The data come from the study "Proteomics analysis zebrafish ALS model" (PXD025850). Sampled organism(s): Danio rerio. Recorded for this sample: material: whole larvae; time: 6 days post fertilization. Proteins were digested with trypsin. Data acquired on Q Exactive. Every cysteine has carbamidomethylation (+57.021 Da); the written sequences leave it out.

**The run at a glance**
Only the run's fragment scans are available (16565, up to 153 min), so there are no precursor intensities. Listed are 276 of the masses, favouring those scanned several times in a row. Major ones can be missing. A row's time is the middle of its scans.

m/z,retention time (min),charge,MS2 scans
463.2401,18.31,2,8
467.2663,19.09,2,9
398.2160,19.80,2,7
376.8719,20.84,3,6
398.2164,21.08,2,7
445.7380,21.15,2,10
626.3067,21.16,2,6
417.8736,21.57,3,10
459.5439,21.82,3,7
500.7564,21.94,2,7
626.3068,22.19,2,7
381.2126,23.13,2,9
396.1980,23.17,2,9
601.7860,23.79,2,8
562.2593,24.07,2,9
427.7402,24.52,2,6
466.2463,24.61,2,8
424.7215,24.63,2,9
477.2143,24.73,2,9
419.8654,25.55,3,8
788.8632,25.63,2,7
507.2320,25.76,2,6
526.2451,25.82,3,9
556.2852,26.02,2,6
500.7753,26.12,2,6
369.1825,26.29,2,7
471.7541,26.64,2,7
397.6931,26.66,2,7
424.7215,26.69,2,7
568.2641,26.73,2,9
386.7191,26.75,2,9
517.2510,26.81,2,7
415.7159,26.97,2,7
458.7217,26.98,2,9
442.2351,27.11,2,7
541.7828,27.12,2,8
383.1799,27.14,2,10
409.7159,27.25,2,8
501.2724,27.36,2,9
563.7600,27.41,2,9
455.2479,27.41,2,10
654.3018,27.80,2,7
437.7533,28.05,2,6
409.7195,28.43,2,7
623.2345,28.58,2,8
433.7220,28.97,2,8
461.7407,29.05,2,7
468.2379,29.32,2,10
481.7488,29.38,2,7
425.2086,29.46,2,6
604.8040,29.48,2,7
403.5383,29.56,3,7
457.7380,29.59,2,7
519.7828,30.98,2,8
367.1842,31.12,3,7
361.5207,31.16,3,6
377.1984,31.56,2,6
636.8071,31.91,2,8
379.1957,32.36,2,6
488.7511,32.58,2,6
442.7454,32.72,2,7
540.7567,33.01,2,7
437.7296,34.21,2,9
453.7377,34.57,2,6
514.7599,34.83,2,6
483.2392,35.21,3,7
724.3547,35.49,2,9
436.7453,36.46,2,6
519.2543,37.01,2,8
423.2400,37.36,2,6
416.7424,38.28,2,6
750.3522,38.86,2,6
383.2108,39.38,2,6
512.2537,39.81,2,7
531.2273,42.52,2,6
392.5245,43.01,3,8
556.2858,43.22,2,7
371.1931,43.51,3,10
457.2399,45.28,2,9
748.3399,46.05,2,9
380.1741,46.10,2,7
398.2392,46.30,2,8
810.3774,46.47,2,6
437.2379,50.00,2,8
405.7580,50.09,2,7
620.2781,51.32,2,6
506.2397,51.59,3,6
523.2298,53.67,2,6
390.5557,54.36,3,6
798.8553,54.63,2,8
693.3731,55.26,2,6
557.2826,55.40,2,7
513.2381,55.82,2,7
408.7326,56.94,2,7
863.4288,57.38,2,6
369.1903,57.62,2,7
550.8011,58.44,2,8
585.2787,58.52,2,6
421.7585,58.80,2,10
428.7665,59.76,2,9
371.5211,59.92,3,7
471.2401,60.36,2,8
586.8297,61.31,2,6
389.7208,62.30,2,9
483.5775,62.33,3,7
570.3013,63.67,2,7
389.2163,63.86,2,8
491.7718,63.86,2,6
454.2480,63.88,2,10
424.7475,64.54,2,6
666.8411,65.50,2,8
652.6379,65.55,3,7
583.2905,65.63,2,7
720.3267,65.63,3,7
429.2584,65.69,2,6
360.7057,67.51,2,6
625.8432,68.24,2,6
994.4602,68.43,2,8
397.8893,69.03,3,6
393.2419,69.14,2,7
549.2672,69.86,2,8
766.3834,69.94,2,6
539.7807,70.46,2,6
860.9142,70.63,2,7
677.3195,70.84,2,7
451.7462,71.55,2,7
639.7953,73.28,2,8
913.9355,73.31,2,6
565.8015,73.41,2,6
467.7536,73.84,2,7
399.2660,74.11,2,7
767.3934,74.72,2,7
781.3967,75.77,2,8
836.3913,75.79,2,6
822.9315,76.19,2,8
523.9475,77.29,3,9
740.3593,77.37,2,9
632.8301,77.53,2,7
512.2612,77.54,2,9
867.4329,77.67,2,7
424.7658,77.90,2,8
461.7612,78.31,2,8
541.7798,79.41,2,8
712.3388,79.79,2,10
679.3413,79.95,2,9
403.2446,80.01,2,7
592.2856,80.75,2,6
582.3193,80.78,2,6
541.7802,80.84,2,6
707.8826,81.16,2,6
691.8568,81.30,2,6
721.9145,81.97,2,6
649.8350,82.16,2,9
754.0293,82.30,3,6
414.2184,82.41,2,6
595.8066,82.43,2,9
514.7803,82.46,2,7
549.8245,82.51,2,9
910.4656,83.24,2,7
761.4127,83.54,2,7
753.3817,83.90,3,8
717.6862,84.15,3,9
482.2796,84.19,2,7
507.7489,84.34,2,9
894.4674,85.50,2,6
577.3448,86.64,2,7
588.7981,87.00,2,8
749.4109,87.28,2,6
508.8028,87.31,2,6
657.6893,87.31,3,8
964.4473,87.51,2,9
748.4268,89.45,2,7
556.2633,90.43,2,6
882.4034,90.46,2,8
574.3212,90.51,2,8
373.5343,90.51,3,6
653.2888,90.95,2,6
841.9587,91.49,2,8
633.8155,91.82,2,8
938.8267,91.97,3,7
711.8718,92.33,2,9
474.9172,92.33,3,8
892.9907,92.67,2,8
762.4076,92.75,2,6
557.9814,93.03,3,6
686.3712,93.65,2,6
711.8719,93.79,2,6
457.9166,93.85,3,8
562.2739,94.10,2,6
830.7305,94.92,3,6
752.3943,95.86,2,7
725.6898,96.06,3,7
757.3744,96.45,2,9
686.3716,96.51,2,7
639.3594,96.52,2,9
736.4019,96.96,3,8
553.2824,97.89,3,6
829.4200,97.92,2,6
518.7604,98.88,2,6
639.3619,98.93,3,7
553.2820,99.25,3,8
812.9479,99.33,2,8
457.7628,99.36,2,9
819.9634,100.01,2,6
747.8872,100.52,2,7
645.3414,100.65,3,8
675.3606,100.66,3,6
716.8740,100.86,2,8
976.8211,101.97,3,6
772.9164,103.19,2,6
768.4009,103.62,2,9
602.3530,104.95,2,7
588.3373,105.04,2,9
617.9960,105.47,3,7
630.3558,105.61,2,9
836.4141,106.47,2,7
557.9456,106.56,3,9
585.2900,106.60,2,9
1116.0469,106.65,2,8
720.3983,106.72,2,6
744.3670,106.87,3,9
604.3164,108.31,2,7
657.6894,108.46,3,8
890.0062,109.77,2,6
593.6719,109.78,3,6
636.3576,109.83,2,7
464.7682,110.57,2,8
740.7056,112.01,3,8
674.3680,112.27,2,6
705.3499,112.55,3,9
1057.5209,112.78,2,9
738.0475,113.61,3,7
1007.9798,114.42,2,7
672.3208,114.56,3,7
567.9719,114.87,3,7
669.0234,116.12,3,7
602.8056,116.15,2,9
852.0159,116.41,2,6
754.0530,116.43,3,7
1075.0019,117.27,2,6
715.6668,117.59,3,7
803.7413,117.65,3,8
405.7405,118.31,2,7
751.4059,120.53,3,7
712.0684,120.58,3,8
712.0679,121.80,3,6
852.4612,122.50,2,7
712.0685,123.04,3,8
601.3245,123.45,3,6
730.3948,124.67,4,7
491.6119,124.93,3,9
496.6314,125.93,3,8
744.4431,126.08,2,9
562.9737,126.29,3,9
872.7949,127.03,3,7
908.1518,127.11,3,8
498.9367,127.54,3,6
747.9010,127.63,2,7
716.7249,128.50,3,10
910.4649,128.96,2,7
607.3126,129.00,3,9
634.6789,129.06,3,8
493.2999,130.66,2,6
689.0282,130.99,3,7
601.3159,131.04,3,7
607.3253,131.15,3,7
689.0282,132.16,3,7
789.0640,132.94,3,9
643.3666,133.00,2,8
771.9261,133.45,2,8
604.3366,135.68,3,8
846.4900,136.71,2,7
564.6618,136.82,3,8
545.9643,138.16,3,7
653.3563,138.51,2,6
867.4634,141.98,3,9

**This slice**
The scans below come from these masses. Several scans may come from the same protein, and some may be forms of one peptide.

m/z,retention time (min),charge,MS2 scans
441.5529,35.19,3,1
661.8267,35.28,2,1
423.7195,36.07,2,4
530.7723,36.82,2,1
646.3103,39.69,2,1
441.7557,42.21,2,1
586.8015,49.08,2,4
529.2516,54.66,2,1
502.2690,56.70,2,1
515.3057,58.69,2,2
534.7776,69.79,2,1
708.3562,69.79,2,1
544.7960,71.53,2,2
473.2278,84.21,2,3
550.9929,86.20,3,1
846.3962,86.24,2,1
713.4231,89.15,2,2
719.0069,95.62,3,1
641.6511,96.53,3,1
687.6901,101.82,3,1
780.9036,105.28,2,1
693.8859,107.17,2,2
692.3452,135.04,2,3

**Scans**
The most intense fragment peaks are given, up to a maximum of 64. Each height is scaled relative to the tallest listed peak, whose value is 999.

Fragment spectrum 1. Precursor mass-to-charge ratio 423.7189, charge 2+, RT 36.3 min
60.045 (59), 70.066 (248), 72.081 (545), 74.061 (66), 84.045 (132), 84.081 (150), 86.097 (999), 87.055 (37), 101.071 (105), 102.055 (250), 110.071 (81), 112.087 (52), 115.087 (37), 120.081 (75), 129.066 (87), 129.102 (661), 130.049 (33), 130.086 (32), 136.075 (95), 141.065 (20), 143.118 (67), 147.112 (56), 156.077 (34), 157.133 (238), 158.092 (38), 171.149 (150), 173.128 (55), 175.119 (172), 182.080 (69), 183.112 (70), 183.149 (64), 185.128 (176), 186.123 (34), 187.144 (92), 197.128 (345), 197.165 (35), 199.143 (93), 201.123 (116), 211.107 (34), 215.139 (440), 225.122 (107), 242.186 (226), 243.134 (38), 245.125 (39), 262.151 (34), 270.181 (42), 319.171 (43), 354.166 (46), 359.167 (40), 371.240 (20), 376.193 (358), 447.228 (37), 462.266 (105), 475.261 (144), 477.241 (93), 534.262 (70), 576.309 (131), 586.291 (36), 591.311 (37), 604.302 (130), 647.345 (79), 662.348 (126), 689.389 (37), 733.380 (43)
Ranking: {"EIEVGGSR": 0.99}
Source protein: Small ribosomal subunit protein eS7 (rps7, P62084)
Assigned peaks: 86.097 imm(L/I) | 72.081 imm(V) | 215.139 a2 | 376.193 y4 | 102.055 a1 | 175.119 y1 | 475.261 y5 | 84.045 imm(E-18) | 604.302 y6 | 225.122 b2-18 | 60.045 imm(S) | 112.087 imm(R-17) | 354.166 b3-18 | 319.171 y3 | 359.167 y4-17 | 245.125 y2-17 | 158.092 y1-17 | 243.134 b2 | 586.291 y6-18 | 262.151 y2

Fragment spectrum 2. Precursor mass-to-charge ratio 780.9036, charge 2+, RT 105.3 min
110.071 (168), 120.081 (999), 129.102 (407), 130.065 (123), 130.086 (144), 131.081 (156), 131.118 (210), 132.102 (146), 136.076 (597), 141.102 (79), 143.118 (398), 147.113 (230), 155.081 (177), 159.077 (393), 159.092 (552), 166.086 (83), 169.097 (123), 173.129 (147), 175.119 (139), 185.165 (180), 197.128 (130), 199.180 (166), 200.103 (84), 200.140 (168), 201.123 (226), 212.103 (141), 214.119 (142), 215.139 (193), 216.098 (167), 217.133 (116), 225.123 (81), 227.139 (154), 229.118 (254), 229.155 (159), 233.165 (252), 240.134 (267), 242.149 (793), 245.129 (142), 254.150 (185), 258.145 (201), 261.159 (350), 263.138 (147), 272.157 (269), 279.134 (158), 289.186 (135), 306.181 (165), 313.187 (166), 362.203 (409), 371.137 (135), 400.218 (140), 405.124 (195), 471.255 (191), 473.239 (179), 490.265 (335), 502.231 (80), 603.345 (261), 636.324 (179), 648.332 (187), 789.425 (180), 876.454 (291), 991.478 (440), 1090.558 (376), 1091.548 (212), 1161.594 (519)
Ranking: {"SALQAVDSWLQSQK": 0.99}
Source protein: Sulfhydryl oxidase (qsox1, B0UXN0)
Assigned peaks: 159.092 imm(W) | 1161.594 y10 | 991.478 y8 | 362.203 y3 | 129.102 y1-18 | 159.077 b2 | 1090.558 y9 | 490.265 y4 | 876.454 y7 | 272.157 b3 | 603.345 y5 | 147.113 y1 | 258.145 y2-17 | 471.255 b5 | 254.150 b3-18 | 789.425 y6 | 636.324 y11-18^2 | 473.239 y4-17 | 313.187 ALQ internal | 131.081 a2 | 130.086 y1-17 | 400.218 b4 | 502.231 DSWL internal

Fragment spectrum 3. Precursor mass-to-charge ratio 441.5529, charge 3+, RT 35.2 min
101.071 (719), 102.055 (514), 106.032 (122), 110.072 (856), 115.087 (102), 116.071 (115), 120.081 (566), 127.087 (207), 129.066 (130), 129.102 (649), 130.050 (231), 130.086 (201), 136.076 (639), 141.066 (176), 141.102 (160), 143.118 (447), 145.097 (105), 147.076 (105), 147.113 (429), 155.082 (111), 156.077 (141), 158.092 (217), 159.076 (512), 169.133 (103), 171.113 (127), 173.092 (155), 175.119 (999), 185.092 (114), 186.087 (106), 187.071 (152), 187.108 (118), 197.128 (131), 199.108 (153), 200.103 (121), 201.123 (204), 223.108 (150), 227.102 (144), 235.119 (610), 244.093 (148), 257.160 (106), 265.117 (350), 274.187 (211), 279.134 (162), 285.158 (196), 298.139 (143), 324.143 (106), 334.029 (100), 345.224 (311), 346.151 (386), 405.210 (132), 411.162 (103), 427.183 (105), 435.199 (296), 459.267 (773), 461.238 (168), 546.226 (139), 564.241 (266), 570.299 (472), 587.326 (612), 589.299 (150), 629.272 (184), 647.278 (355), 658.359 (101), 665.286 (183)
Ranking: {"HPEAETAQNAVR": 0.99}
Source protein: Junction plakoglobin a (jupa, Q9PVF7)
Assigned peaks: 175.119 y1 | 110.072 imm(H) | 459.267 y4 | 101.071 imm(Q) | 587.326 y5 | 235.119 b2 | 102.055 imm(E) | 570.299 y5-17 | 143.118 AV-28 internal | 346.151 b3-18 | 647.278 b6-18 | 345.224 y3 | 435.199 b4 | 564.241 b5 | 158.092 y1-17 | 274.187 y2 | 665.286 b6 | 173.092 TA internal | 199.108 PE-28 internal | 227.102 PE internal | 298.139 PEA internal | 546.226 b5-18 | 171.113 AV internal | 200.103 AQ internal | 155.082 TA-18 internal | 324.143 b6-18^2 | 257.160 y2-17 | 186.087 NA internal | 145.097 TA-28 internal | 427.183 PEAE internal | 658.359 y6

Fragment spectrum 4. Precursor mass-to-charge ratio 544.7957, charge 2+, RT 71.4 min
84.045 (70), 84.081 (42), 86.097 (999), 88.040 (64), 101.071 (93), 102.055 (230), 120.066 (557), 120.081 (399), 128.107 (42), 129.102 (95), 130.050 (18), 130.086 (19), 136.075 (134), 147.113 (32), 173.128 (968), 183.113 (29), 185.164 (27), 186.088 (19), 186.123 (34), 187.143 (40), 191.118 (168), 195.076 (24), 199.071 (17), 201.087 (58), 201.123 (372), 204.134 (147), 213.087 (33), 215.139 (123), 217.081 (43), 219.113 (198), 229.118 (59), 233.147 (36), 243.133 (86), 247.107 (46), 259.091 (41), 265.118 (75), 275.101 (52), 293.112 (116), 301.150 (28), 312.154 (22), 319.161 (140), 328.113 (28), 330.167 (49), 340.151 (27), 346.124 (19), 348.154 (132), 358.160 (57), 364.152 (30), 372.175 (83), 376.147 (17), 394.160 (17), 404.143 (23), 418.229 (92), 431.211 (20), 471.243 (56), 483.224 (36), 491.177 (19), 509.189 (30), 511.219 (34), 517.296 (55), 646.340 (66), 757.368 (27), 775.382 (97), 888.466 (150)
Ranking: {"TVIEEVVDGK": 0.99}
Source protein: Keratin 97 (krt97, Q6DHU3) (or a close relative)
Assigned peaks: 86.097 imm(L/I) | 173.128 a2 | 201.123 b2 | 102.055 imm(E) | 888.466 y8 | 204.134 y2 | 319.161 y3 | 215.139 IE-28 internal | 775.382 y7 | 129.102 y1-18 | 418.229 y4 | 243.133 IE internal | 372.175 IEE internal | 84.045 imm(E-18) | 646.340 y6 | 88.040 imm(D) | 229.118 EV internal | 358.160 EEV internal | 471.243 VIEE internal | 517.296 y5 | 84.081 imm(K-17) | 259.091 EE internal | 186.123 y2-18 | 147.113 y1 | 183.113 b2-18 | 301.150 y3-18 | 340.151 EEV-18 internal | 757.368 y7-18 | 130.086 y1-17

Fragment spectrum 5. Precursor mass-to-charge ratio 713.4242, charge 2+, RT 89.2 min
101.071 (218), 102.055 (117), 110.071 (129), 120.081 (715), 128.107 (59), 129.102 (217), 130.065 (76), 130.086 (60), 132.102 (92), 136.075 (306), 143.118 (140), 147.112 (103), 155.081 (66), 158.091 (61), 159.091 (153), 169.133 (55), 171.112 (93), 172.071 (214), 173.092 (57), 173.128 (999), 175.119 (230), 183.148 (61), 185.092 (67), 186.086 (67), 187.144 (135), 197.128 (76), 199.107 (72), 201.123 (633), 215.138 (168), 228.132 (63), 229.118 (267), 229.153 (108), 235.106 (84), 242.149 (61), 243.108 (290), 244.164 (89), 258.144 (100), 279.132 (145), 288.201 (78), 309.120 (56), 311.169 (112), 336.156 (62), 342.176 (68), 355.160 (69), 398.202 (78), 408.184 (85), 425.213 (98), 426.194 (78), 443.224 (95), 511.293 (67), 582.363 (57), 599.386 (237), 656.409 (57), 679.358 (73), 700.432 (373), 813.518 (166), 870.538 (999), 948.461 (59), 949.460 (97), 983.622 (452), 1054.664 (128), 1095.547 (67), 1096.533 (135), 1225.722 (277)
Ranking: {"TVGNALGITPTIIR": 0.99}
Source protein: Aminopeptidase-like 1 (npepl1, Q561T4)
Assigned peaks: 173.128 a2 | 870.538 y8 | 201.123 b2 | 983.622 y9 | 700.432 y6 | 243.108 GNA internal | 1225.722 y12 | 599.386 y5 | 175.119 y1 | 172.071 GN internal | 215.138 IT internal | 813.518 y7 | 143.118 LG-28 internal | 187.144 IT-28 internal | 1054.664 y10 | 258.144 b3 | 425.213 b5-18 | 443.224 b5 | 171.112 LG internal | 426.194 b5-17 | 288.201 y2 | 197.128 IT-18 internal | 199.107 TP internal | 355.160 b4-17 | 342.176 VGNA internal | 186.086 NA internal | 158.091 y1-17 | 242.149 ALG internal | 582.363 y5-17

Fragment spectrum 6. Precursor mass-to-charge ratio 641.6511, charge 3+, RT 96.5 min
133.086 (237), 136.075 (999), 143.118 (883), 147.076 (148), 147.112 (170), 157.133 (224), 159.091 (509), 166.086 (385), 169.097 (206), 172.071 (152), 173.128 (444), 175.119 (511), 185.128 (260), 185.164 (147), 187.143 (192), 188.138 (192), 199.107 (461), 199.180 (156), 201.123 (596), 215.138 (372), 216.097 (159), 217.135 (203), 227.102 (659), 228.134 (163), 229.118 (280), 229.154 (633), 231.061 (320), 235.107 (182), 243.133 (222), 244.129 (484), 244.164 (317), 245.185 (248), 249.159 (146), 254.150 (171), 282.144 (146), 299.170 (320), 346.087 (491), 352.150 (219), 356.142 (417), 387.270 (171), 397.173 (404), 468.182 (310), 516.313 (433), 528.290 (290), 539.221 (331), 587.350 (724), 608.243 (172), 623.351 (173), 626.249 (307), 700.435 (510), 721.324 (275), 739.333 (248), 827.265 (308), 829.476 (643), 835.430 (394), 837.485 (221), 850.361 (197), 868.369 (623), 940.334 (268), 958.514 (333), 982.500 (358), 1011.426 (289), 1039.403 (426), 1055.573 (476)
Ranking: {"GSDHAASLEPEELAELVR": 0.99}
Source protein: N-acetylneuraminate-9-phosphate synthase (nansa, Q6P0K4)
Assigned peaks: 587.350 y5 | 829.476 y7 | 868.369 b9 | 175.119 y1 | 700.435 y6 | 1055.573 y9 | 516.313 y4 | 356.142 EPE internal | 958.514 y8 | 539.221 b6 | 468.182 b5 | 626.249 b7 | 528.290 y9^2 | 721.324 b8-18 | 739.333 b8 | 850.361 b9-18 | 608.243 b7-18 | 387.270 y3

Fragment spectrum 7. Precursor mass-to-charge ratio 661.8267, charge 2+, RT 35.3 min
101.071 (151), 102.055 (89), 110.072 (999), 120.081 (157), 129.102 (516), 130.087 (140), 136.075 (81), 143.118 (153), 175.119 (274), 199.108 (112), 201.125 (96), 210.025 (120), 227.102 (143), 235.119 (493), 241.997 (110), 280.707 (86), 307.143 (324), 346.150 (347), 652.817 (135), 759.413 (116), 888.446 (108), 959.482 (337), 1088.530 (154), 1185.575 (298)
Ranking: {"HPEAETAQNAVR": 0.99}
Source protein: Junction plakoglobin a (jupa, Q9PVF7)
Assigned peaks: 110.072 imm(H) | 235.119 b2 | 346.150 b3-18 | 959.482 y9 | 1185.575 y11 | 175.119 y1 | 1088.530 y10 | 101.071 imm(Q) | 227.102 PE internal | 652.817 precursor-18^2 | 759.413 y7 | 199.108 PE-28 internal | 888.446 y8 | 102.055 imm(E)

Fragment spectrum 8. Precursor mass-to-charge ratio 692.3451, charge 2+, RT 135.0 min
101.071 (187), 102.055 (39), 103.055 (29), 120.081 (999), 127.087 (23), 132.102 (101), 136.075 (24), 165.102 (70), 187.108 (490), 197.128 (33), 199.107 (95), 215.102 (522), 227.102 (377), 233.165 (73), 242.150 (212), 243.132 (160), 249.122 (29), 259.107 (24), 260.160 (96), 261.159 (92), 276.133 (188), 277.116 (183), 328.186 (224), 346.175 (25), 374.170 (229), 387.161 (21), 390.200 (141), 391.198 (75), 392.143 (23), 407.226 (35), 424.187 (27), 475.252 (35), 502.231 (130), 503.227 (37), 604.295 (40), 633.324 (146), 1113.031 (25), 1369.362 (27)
Ranking: {"DVIFEFPEFQL": 0.99}
Source protein: Small ribosomal subunit protein eS7 (rps7, P62084)
Assigned peaks: 120.081 imm(F) | 215.102 b2 | 187.108 a2 | 227.102 PE internal | 374.170 EFP internal | 328.186 b3 | 242.150 y2-18 | 276.133 FQ internal | 101.071 imm(Q) | 277.116 FE internal | 243.132 y2-17 | 633.324 y5 | 390.200 y3-17 | 502.231 PEFQ internal | 132.102 y1 | 260.160 y2 | 199.107 PE-28 internal | 261.159 IF internal | 233.165 IF-28 internal | 604.295 b5 | 102.055 imm(E) | 407.226 y3 | 475.252 b4 | 249.122 FE-28 internal | 424.187 FEF internal | 259.107 FE-18 internal

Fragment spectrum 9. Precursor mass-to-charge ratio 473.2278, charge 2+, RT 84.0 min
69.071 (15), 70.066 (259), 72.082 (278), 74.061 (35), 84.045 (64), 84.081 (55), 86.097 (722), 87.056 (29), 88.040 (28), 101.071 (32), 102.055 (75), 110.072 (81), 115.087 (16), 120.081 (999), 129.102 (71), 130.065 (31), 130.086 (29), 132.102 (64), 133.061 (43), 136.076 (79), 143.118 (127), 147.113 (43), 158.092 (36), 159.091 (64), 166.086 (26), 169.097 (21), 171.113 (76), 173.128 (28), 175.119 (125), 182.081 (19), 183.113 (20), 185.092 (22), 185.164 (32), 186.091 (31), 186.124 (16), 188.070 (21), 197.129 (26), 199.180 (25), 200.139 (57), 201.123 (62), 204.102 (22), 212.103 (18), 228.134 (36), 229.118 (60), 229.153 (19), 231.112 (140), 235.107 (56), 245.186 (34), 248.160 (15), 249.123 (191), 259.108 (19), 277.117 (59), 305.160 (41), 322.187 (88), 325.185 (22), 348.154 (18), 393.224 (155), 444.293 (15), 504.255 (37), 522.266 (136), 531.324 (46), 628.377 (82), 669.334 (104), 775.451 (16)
Ranking: {"EFFEAFR": 0.99}
Source protein: glucuronosyltransferase (ugt1ab, F1R1P2)
Assigned peaks: 120.081 imm(F) | 249.123 a2 | 393.224 y3 | 522.266 y4 | 175.119 y1 | 669.334 y5 | 322.187 y2 | 102.055 a1 | 84.045 imm(E-18) | 277.117 b2 | 305.160 y2-17 | 504.255 y4-18 | 158.092 y1-17 | 259.108 b2-18 | 348.154 FEA internal

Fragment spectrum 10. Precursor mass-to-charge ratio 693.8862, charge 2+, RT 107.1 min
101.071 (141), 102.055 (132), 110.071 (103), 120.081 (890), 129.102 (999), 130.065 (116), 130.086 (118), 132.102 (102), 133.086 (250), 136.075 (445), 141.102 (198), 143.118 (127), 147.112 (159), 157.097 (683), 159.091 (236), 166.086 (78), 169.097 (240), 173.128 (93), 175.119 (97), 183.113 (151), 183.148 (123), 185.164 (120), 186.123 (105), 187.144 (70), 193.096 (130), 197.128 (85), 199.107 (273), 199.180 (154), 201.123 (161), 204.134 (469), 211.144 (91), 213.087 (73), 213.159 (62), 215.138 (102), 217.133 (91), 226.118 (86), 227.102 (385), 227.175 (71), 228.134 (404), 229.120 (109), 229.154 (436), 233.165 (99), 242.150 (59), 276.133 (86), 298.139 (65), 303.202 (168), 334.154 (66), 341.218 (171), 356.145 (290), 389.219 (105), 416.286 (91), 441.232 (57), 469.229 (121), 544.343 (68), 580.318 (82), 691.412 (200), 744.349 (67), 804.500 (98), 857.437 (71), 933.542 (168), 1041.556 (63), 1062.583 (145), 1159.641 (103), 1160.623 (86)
Ranking: {"GVAPEEIFQLVGK": 0.99}
Source protein: N-acetylneuraminate-9-phosphate synthase (nansa, Q6P0K4)
Assigned peaks: 129.102 a2 | 120.081 imm(F) | 157.097 b2 | 204.134 y2 | 228.134 b3 | 227.102 PE internal | 356.145 PEE internal | 199.107 PE-28 internal | 169.097 AP internal | 691.412 y6 | 141.102 AP-28 internal | 341.218 QLV internal | 933.542 y8 | 303.202 y3 | 147.112 y1 | 1062.583 y9 | 101.071 imm(Q) | 102.055 imm(E) | 469.229 PEEI internal | 185.164 LV-28 internal | 130.086 y1-17 | 389.219 IFQ internal | 186.123 y2-18 | 1159.641 y10 | 804.500 y7 | 416.286 y4 | 276.133 FQ internal | 580.318 y10^2 | 544.343 y5 | 298.139 APE internal | 213.159 LV internal | 242.150 QL internal

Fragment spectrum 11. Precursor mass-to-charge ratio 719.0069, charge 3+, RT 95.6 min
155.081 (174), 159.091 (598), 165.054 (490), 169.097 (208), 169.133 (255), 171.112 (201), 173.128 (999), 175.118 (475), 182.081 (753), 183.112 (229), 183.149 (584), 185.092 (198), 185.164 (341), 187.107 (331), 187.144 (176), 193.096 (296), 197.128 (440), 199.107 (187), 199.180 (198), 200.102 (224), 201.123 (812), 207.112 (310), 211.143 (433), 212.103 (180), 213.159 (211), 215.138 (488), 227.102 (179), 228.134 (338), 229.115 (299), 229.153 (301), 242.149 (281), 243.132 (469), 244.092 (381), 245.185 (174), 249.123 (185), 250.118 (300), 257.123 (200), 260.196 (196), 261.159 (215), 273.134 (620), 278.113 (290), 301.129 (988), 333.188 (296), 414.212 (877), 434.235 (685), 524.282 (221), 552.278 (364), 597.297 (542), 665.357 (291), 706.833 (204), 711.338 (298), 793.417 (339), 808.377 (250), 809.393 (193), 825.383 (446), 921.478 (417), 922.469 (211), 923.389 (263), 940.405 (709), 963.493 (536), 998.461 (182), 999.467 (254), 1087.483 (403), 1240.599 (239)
Ranking: {"ISVDHLQQFFDNNYTSAR": 0.90}
Source protein: Ubiquinol-cytochrome c reductase core protein 2a (uqcrc2a, F1QJE0)
Assigned peaks: 173.128 a2 | 201.123 b2 | 940.405 y8 | 434.235 y4 | 597.297 y5 | 175.118 y1 | 825.383 y7 | 921.478 b8 | 1087.483 y9 | 552.278 b5 | 793.417 b7 | 711.338 y6 | 333.188 y3 | 665.357 b6 | 923.389 y8-17 | 183.112 b2-18 | 524.282 a5

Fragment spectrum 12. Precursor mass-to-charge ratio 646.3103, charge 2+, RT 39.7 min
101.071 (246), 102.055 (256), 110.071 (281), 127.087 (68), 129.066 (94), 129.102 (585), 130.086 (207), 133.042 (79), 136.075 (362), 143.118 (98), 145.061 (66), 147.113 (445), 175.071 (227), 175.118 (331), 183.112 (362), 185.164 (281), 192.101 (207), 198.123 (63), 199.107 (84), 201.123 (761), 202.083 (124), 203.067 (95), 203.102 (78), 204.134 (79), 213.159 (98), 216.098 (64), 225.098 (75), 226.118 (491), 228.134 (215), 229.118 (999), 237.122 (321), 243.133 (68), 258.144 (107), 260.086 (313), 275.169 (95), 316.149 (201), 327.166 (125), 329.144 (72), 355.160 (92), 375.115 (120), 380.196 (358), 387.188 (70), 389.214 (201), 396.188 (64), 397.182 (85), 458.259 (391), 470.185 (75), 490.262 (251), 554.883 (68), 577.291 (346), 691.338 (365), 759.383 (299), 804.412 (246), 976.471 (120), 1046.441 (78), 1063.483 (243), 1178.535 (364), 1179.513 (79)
Ranking: {"IDSGDLNSTNQK": 0.99}
Source protein: Internexin neuronal intermediate filament protein, alpha b (inab, F1Q8F1)
Assigned peaks: 229.118 b2 | 201.123 a2 | 129.102 y1-18 | 147.113 y1 | 691.338 y6 | 1178.535 y11 | 577.291 y5 | 260.086 DSG internal | 490.262 y4 | 101.071 imm(Q) | 804.412 y7 | 1063.483 y10 | 175.071 DS-28 internal | 228.134 LN internal | 130.086 y1-17 | 316.149 b3 | 389.214 y3 | 202.083 NS internal | 375.115 DSGD internal | 976.471 y9 | 258.144 y2-17 | 203.067 DS internal | 275.169 y2 | 355.160 b4-18 | 470.185 b5-18 | 145.061 SG internal | 216.098 TN internal

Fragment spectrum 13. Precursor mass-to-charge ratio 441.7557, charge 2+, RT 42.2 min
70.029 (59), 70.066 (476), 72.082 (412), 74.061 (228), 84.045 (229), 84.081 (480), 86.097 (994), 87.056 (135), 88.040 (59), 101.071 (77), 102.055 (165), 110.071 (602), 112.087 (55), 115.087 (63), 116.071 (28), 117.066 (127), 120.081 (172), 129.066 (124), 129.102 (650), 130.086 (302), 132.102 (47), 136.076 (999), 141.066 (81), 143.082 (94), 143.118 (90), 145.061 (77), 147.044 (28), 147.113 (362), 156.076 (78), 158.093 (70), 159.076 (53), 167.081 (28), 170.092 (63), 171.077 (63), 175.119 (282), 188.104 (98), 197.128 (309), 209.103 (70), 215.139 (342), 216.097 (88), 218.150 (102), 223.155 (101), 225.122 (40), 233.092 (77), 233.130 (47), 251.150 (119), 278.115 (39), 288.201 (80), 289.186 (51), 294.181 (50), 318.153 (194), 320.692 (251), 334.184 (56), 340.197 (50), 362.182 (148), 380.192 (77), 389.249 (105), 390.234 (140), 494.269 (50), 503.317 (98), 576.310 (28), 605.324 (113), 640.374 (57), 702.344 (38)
Ranking: {"ELHITAAK": 0.99}
Source protein: Small ribosomal subunit protein eS7 (rps7, P62084)
Assigned peaks: 86.097 imm(L/I) | 129.102 y1-18 | 110.071 imm(H) | 84.081 imm(K-17) | 147.113 y1 | 215.139 a2 | 130.086 y1-17 | 320.692 y6^2 | 84.045 imm(E-18) | 74.061 imm(T) | 102.055 a1 | 362.182 b3-18 | 390.234 y4 | 218.150 y2 | 503.317 y5 | 380.192 b3 | 640.374 y6 | 289.186 y3 | 225.122 b2-18 | 576.310 b5-18

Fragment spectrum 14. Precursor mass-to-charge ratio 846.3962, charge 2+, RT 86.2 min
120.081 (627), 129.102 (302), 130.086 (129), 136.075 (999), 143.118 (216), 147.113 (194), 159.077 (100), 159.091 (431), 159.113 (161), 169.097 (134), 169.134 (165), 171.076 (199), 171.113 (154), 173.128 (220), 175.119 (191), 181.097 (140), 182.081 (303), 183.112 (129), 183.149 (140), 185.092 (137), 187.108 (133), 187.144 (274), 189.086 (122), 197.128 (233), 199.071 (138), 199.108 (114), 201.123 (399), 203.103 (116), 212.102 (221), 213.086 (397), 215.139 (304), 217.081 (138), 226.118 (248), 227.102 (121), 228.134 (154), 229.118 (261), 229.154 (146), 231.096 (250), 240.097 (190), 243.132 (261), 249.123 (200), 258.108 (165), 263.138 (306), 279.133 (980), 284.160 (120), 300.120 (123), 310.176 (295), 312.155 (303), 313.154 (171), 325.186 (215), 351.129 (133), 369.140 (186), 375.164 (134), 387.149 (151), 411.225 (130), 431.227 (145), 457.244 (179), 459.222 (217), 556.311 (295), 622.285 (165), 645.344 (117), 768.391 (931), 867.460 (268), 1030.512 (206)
Ranking: {"ESSTEQYVPDVFYK": 0.99}
Source protein: Nuclear protein localization protein 4 homolog (nploc4, Q7ZVI8)
Assigned peaks: 136.075 imm(Y) | 768.391 y6 | 120.081 imm(F) | 312.155 VPD internal | 129.102 y1-18 | 310.176 y2 | 556.311 y4 | 867.460 y7 | 459.222 PDVF internal | 147.113 y1 | 457.244 y3 | 622.285 PDVFY internal | 387.149 b4-18 | 199.071 b2-18 | 217.081 b2 | 411.225 VPDV internal | 130.086 y1-17 | 189.086 a2

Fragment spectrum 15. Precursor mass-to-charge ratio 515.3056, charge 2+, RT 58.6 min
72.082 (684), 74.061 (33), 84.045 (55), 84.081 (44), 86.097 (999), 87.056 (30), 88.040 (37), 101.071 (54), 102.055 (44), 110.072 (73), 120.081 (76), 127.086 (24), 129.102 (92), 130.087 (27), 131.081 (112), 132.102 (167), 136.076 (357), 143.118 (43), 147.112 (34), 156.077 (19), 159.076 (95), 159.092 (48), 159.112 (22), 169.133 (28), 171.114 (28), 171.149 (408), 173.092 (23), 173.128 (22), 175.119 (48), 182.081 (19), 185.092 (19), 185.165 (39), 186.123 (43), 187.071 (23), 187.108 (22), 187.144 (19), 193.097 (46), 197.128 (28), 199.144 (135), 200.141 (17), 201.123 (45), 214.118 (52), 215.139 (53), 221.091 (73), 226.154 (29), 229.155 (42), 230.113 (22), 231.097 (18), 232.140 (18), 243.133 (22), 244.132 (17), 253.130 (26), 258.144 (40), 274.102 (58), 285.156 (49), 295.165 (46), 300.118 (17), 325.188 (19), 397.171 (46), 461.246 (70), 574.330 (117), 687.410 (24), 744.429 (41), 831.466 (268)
Ranking: {"VVSGILTQGR": 0.99}
Source protein: Retinoschisin 1a (rs1a, Q6DH01)
Assigned peaks: 86.097 imm(L/I) | 72.082 imm(V) | 171.149 a2 | 831.466 y8 | 199.144 b2 | 574.330 y5 | 461.246 y4 | 84.045 imm(Q-17) | 101.071 imm(Q) | 215.139 LT internal | 175.119 y1 | 143.118 GI-28 internal | 744.429 y7 | 258.144 SGI internal | 74.061 imm(T) | 171.114 GI internal | 197.128 LT-18 internal | 687.410 y6 | 230.113 TQ internal | 159.112 VS-28 internal | 187.108 VS internal | 187.144 LT-28 internal | 325.188 b4-18 | 232.140 y2

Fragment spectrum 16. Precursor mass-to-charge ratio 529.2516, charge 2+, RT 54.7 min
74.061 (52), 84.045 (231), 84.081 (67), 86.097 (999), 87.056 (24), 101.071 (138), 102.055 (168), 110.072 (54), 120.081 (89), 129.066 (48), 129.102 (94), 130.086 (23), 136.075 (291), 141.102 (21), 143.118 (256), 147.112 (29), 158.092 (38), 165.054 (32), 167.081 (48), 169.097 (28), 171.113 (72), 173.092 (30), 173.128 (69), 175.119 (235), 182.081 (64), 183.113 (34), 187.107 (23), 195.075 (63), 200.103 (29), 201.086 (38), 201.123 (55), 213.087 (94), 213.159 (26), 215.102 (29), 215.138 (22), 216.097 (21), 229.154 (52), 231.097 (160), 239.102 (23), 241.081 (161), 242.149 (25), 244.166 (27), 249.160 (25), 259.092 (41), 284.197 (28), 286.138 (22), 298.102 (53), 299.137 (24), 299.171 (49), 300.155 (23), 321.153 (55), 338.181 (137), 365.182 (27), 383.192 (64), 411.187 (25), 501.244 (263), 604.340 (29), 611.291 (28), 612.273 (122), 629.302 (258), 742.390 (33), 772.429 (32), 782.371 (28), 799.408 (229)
Ranking: {"EEGLQYYR": 0.99}
Source protein: Pyruvate dehydrogenase E1 subunit alpha 1a isoform X1 (pdha1a, A0AC58JI97)
Assigned peaks: 86.097 imm(L/I) | 136.075 imm(Y) | 501.244 y3 | 629.302 y4 | 143.118 GL-28 internal | 175.119 y1 | 84.045 imm(E-18) | 799.408 y6 | 102.055 a1 | 241.081 b2-18 | 231.097 a2 | 101.071 imm(Q) | 338.181 y2 | 612.273 y4-17 | 171.113 GL internal | 321.153 y2-17 | 298.102 b3-18 | 299.171 GLQ internal | 259.092 b2 | 158.092 y1-17 | 742.390 y5 | 611.291 y4-18 | 242.149 LQ internal | 411.187 b4-18 | 300.155 EGL internal

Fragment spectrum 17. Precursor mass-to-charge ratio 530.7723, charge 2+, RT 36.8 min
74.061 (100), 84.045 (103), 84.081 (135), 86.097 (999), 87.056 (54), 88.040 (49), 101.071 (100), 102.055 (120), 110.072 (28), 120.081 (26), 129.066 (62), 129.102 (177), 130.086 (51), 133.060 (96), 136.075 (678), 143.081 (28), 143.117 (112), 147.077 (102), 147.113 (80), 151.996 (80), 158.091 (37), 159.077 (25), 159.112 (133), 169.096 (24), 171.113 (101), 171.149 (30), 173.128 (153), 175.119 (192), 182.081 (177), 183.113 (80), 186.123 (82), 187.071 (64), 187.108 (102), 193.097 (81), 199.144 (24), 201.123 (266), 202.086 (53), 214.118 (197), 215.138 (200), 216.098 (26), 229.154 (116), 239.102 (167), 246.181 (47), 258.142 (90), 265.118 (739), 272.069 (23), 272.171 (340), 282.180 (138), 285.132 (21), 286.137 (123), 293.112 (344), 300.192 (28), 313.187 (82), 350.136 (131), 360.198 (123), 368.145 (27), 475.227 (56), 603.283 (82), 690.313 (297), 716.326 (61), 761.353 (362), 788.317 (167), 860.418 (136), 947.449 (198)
Ranking: {"ISVASQDNAR": 0.99}
Source protein: Keratin 97 (krt97, Q6DHU3) (or a close relative)
Assigned peaks: 86.097 imm(L/I) | 761.353 y7 | 690.313 y6 | 201.123 b2 | 947.449 y9 | 175.119 y1 | 173.128 a2 | 282.180 b3-18 | 860.418 y8 | 360.198 y3 | 84.045 imm(Q-17) | 101.071 imm(Q) | 258.142 SVA internal | 603.283 y5 | 183.113 b2-18 | 475.227 y4 | 87.056 imm(N) | 88.040 imm(D) | 158.091 y1-17 | 300.192 b3

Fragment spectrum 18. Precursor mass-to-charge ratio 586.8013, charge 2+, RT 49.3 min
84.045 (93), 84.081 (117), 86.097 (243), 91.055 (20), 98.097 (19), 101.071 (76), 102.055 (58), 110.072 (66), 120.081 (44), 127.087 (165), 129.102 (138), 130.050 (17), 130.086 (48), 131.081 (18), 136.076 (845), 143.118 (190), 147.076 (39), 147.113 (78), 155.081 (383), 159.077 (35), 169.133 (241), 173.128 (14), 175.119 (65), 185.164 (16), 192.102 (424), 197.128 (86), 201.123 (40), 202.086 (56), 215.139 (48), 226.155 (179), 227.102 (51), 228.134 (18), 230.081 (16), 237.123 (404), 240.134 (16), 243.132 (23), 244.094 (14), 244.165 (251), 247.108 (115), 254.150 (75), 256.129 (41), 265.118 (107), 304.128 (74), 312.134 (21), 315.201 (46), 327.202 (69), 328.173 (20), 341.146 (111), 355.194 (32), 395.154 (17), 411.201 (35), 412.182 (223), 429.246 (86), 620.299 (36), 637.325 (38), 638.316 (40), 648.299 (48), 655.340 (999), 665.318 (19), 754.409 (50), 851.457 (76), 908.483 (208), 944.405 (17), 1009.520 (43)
Ranking: {"YTGPVPENAPK": 0.99}
Source protein: glucuronosyltransferase (ugt1ab, F1R1P2)
Assigned peaks: 655.340 y6 | 136.076 imm(Y) | 237.123 a2 | 155.081 GP internal | 244.165 y2 | 169.133 PV-28 internal | 412.182 PENA internal | 908.483 y9 | 226.155 y2-18 | 127.087 GP-28 internal | 129.102 y1-18 | 84.081 imm(K-17) | 247.108 b2-18 | 341.146 PEN internal | 265.118 b2 | 84.045 imm(E-18) | 197.128 PV internal | 429.246 y4 | 147.113 y1 | 851.457 y8 | 254.150 GPV internal | 304.128 b3-18 | 102.055 imm(E) | 227.102 PE internal | 754.409 y7 | 130.086 y1-17 | 315.201 y3 | 256.129 TGP internal | 638.316 y6-17 | 637.325 y6-18 | 159.077 TG internal | 355.194 TGPV internal | 328.173 y6^2 | 131.081 TG-28 internal | 244.094 EN internal

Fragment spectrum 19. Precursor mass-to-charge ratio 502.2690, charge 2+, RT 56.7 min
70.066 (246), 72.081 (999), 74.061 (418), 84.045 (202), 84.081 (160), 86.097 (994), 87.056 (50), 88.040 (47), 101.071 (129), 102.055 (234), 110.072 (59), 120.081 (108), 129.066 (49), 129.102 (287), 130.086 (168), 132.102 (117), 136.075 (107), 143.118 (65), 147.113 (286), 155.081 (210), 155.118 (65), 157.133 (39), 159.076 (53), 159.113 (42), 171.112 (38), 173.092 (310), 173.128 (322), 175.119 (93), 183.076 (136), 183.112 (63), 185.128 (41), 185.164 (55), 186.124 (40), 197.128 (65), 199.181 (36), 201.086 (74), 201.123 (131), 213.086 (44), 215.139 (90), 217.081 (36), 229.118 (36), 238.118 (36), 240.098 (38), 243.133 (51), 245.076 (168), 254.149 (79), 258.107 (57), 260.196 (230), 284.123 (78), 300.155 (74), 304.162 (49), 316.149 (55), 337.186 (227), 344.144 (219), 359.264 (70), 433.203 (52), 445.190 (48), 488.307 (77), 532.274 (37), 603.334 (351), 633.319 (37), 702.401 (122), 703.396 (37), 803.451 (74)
Ranking: {"EATVDEVIK": 0.99}
Source protein: DNA damage-binding protein 1 isoform X1 (ddb1, A0AC58HT31)
Assigned peaks: 72.081 imm(V) | 86.097 imm(L/I) | 74.061 imm(T) | 603.334 y5 | 173.128 TV-28 internal | 173.092 a2 | 129.102 y1-18 | 147.113 y1 | 102.055 a1 | 260.196 y2 | 344.144 VDE internal | 84.045 imm(E-18) | 130.086 y1-17 | 245.076 DE internal | 84.081 imm(K-17) | 183.076 b2-18 | 201.123 TV internal | 702.401 y6 | 284.123 b3-18 | 488.307 y4 | 803.451 y7 | 201.086 b2 | 359.264 y3 | 183.112 TV-18 internal | 316.149 TVD internal | 445.190 TVDE internal | 88.040 imm(D) | 217.081 DE-28 internal | 229.118 EV internal

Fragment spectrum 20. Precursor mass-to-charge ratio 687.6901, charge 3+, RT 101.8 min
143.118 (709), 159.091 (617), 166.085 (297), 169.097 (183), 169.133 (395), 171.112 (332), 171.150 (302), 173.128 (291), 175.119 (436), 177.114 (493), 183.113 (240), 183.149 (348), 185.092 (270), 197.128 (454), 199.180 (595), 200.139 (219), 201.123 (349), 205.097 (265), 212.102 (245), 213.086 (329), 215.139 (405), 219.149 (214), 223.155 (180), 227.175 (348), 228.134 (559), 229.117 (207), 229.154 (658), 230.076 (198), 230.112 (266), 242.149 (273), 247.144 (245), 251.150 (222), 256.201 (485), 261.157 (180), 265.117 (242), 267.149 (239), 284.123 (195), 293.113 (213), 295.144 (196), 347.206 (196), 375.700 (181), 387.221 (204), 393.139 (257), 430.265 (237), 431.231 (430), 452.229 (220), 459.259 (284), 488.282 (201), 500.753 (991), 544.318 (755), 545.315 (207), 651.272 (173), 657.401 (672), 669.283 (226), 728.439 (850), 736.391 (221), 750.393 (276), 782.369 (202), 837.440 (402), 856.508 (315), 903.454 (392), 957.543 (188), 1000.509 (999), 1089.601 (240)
Ranking: {"ILNDYLQDETQALIQQR": 0.99}
Source protein: Sulfhydryl oxidase (qsox1, B0UXN0)
Assigned peaks: 728.439 y6 | 544.318 y4 | 657.401 y5 | 199.180 a2 | 175.119 y1 | 431.231 y3 | 227.175 b2 | 393.139 NDY internal | 957.543 y8

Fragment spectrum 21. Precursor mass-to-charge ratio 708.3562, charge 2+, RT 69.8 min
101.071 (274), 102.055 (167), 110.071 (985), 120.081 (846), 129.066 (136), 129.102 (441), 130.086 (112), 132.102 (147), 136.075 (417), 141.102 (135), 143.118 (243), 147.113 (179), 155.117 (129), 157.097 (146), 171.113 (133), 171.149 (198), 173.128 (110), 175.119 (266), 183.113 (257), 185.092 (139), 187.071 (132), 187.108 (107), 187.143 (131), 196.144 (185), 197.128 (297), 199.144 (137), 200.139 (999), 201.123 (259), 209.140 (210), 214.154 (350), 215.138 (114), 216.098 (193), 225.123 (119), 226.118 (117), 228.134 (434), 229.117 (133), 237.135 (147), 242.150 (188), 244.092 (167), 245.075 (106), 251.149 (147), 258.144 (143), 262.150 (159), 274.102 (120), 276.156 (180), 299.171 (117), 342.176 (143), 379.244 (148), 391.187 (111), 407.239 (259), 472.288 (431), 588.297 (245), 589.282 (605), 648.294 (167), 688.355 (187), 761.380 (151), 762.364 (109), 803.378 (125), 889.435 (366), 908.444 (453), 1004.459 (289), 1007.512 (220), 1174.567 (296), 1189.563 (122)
Ranking: {"QLGLDGAIQEESR": 0.90}
Source protein: Lysosomal dipeptide transporter MFSD1 isoform X1 (mfsd1l, A0AC58ISR0)
Assigned peaks: 889.435 y8 | 214.154 a2 | 1174.567 y11 | 1004.459 y9 | 101.071 a1 | 175.119 y1 | 1007.512 b10-18 | 242.150 b2 | 102.055 imm(E) | 244.092 DGA internal | 648.294 y5 | 262.150 y2 | 761.380 y6 | 225.123 b2-17 | 299.171 b3

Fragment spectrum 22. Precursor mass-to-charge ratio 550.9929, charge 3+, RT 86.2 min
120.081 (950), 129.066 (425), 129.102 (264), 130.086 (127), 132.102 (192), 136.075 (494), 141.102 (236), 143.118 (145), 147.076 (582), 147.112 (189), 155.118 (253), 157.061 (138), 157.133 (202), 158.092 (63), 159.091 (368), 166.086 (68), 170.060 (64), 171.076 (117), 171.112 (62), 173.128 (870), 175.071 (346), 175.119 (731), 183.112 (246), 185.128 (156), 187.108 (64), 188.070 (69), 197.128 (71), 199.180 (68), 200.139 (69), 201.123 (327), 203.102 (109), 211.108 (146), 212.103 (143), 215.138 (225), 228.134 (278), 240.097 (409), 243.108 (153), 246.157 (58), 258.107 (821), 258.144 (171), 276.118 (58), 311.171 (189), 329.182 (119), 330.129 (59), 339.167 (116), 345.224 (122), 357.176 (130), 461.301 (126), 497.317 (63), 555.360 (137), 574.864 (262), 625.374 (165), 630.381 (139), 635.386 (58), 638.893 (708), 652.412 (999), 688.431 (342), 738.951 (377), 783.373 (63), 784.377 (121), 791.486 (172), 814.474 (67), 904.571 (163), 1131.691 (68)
Ranking: {"SSTVQNLLRPPIVAR": 0.99}
Source protein: Retinoschisin 1a (rs1a, Q6DH01)
Assigned peaks: 652.412 y6 | 173.128 TV-28 internal | 258.107 b3-18 | 175.119 y1 | 638.893 y11^2 | 147.076 a2 | 738.951 y13^2 | 175.071 b2 | 688.431 y12^2 | 201.123 TV internal | 228.134 VQ internal | 574.864 y10^2 | 183.112 TV-18 internal | 311.171 TVQ-18 internal | 791.486 y7-17 | 904.571 y8-17 | 243.108 QN internal | 143.118 VA-28 internal | 630.381 y11-17^2 | 157.061 b2-18 | 555.360 y5 | 357.176 b4-18 | 461.301 y8^2 | 345.224 y3 | 329.182 TVQ internal | 200.139 VQ-28 internal | 1131.691 y10-17 | 158.092 y1-17 | 497.317 NLLR internal | 171.112 VA internal | 276.118 b3 | 635.386 y6-17 | 246.157 y2

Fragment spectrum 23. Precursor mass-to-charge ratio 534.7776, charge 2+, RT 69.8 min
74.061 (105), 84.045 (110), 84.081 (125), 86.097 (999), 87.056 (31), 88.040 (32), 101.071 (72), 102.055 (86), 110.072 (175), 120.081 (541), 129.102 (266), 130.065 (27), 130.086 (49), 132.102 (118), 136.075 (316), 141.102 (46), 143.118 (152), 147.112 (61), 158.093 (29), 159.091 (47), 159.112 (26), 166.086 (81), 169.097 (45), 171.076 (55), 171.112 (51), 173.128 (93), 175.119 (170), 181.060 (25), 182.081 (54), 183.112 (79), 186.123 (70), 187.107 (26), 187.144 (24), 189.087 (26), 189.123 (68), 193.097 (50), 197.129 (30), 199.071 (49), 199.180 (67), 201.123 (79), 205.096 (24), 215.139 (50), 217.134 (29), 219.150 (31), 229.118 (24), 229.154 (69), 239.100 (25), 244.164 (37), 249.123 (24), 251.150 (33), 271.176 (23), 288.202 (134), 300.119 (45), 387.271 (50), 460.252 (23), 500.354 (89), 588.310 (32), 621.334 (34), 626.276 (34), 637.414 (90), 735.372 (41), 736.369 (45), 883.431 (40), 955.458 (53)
Ranking: {"IGYFQGDIR": 0.99}
Source protein: Long-chain-fatty-acid--CoA ligase 1b isoform X1 (acsl1b, A0AC58H651)
Assigned peaks: 86.097 imm(L/I) | 120.081 imm(F) | 136.075 imm(Y) | 175.119 y1 | 143.118 a2 | 288.202 y2 | 84.045 imm(Q-17) | 201.123 DI-28 internal | 101.071 imm(Q) | 955.458 y8 | 171.112 b2 | 735.372 y6 | 88.040 imm(D) | 588.310 y5 | 158.093 y1-17 | 229.118 DI internal | 271.176 y2-17 | 460.252 y4

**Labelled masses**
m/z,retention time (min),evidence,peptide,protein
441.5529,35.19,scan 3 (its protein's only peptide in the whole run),HPEAETAQNAVR,jupa (rests on one peptide)
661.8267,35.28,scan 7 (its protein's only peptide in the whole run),HPEAETAQNAVR,jupa (rests on one peptide)
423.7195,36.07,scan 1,EIEVGGSR,rps7
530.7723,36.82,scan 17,ISVASQDNAR,krt97 (or a close relative)
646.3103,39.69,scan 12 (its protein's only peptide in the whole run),IDSGDLNSTNQK,inab (rests on one peptide)
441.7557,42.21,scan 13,ELHITAAK,rps7
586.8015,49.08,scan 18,YTGPVPENAPK,ugt1ab
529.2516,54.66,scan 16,EEGLQYYR,pdha1a
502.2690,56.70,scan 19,EATVDEVIK,ddb1
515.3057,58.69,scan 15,VVSGILTQGR,rs1a
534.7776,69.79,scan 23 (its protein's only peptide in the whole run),IGYFQGDIR,acsl1b (rests on one peptide)
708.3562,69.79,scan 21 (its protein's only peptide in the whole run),QLGLDGAIQEESR,mfsd1l (rests on one peptide)
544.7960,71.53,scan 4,TVIEEVVDGK,krt97 (or a close relative)
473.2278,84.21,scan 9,EFFEAFR,ugt1ab
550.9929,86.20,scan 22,SSTVQNLLRPPIVAR,rs1a
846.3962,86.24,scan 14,ESSTEQYVPDVFYK,nploc4
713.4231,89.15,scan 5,TVGNALGITPTIIR,npepl1
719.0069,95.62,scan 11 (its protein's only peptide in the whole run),ISVDHLQQFFDNNYTSAR,uqcrc2a (rests on one peptide)
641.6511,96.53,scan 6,GSDHAASLEPEELAELVR,nansa
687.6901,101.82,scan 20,ILNDYLQDETQALIQQR,qsox1
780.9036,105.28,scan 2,SALQAVDSWLQSQK,qsox1
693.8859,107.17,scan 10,GVAPEEIFQLVGK,nansa
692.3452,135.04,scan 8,DVIFEFPEFQL,rps7

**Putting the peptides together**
- Scans 1, 8 and 13: 3 peptides of Small ribosomal subunit protein eS7 (rps7, P62084). These scans cover residues 42-57 and 184-194 of its 194 residues.
- Scans 2 and 20: 2 peptides of Sulfhydryl oxidase (qsox1, B0UXN0). These scans cover residues 358-371 and 548-564 of its 778 residues.
- Scans 4 and 17: 2 peptides of Keratin 97 (krt97, Q6DHU3). These scans cover residues 139-148 and 414-423 of its 438 residues.
- Scans 6 and 10: 2 peptides of N-acetylneuraminate-9-phosphate synthase (nansa, Q6P0K4). These scans cover residues 247-264 and 321-333 of its 359 residues.
- Scans 9 and 18: 2 peptides of glucuronosyltransferase (ugt1ab, F1R1P2). These scans cover residues 330-336 and 346-356 of its 536 residues.
- Scans 15 and 22: 2 peptides of Retinoschisin 1a (rs1a, Q6DH01). These scans cover residues 138-147 and 189-203 of its 230 residues.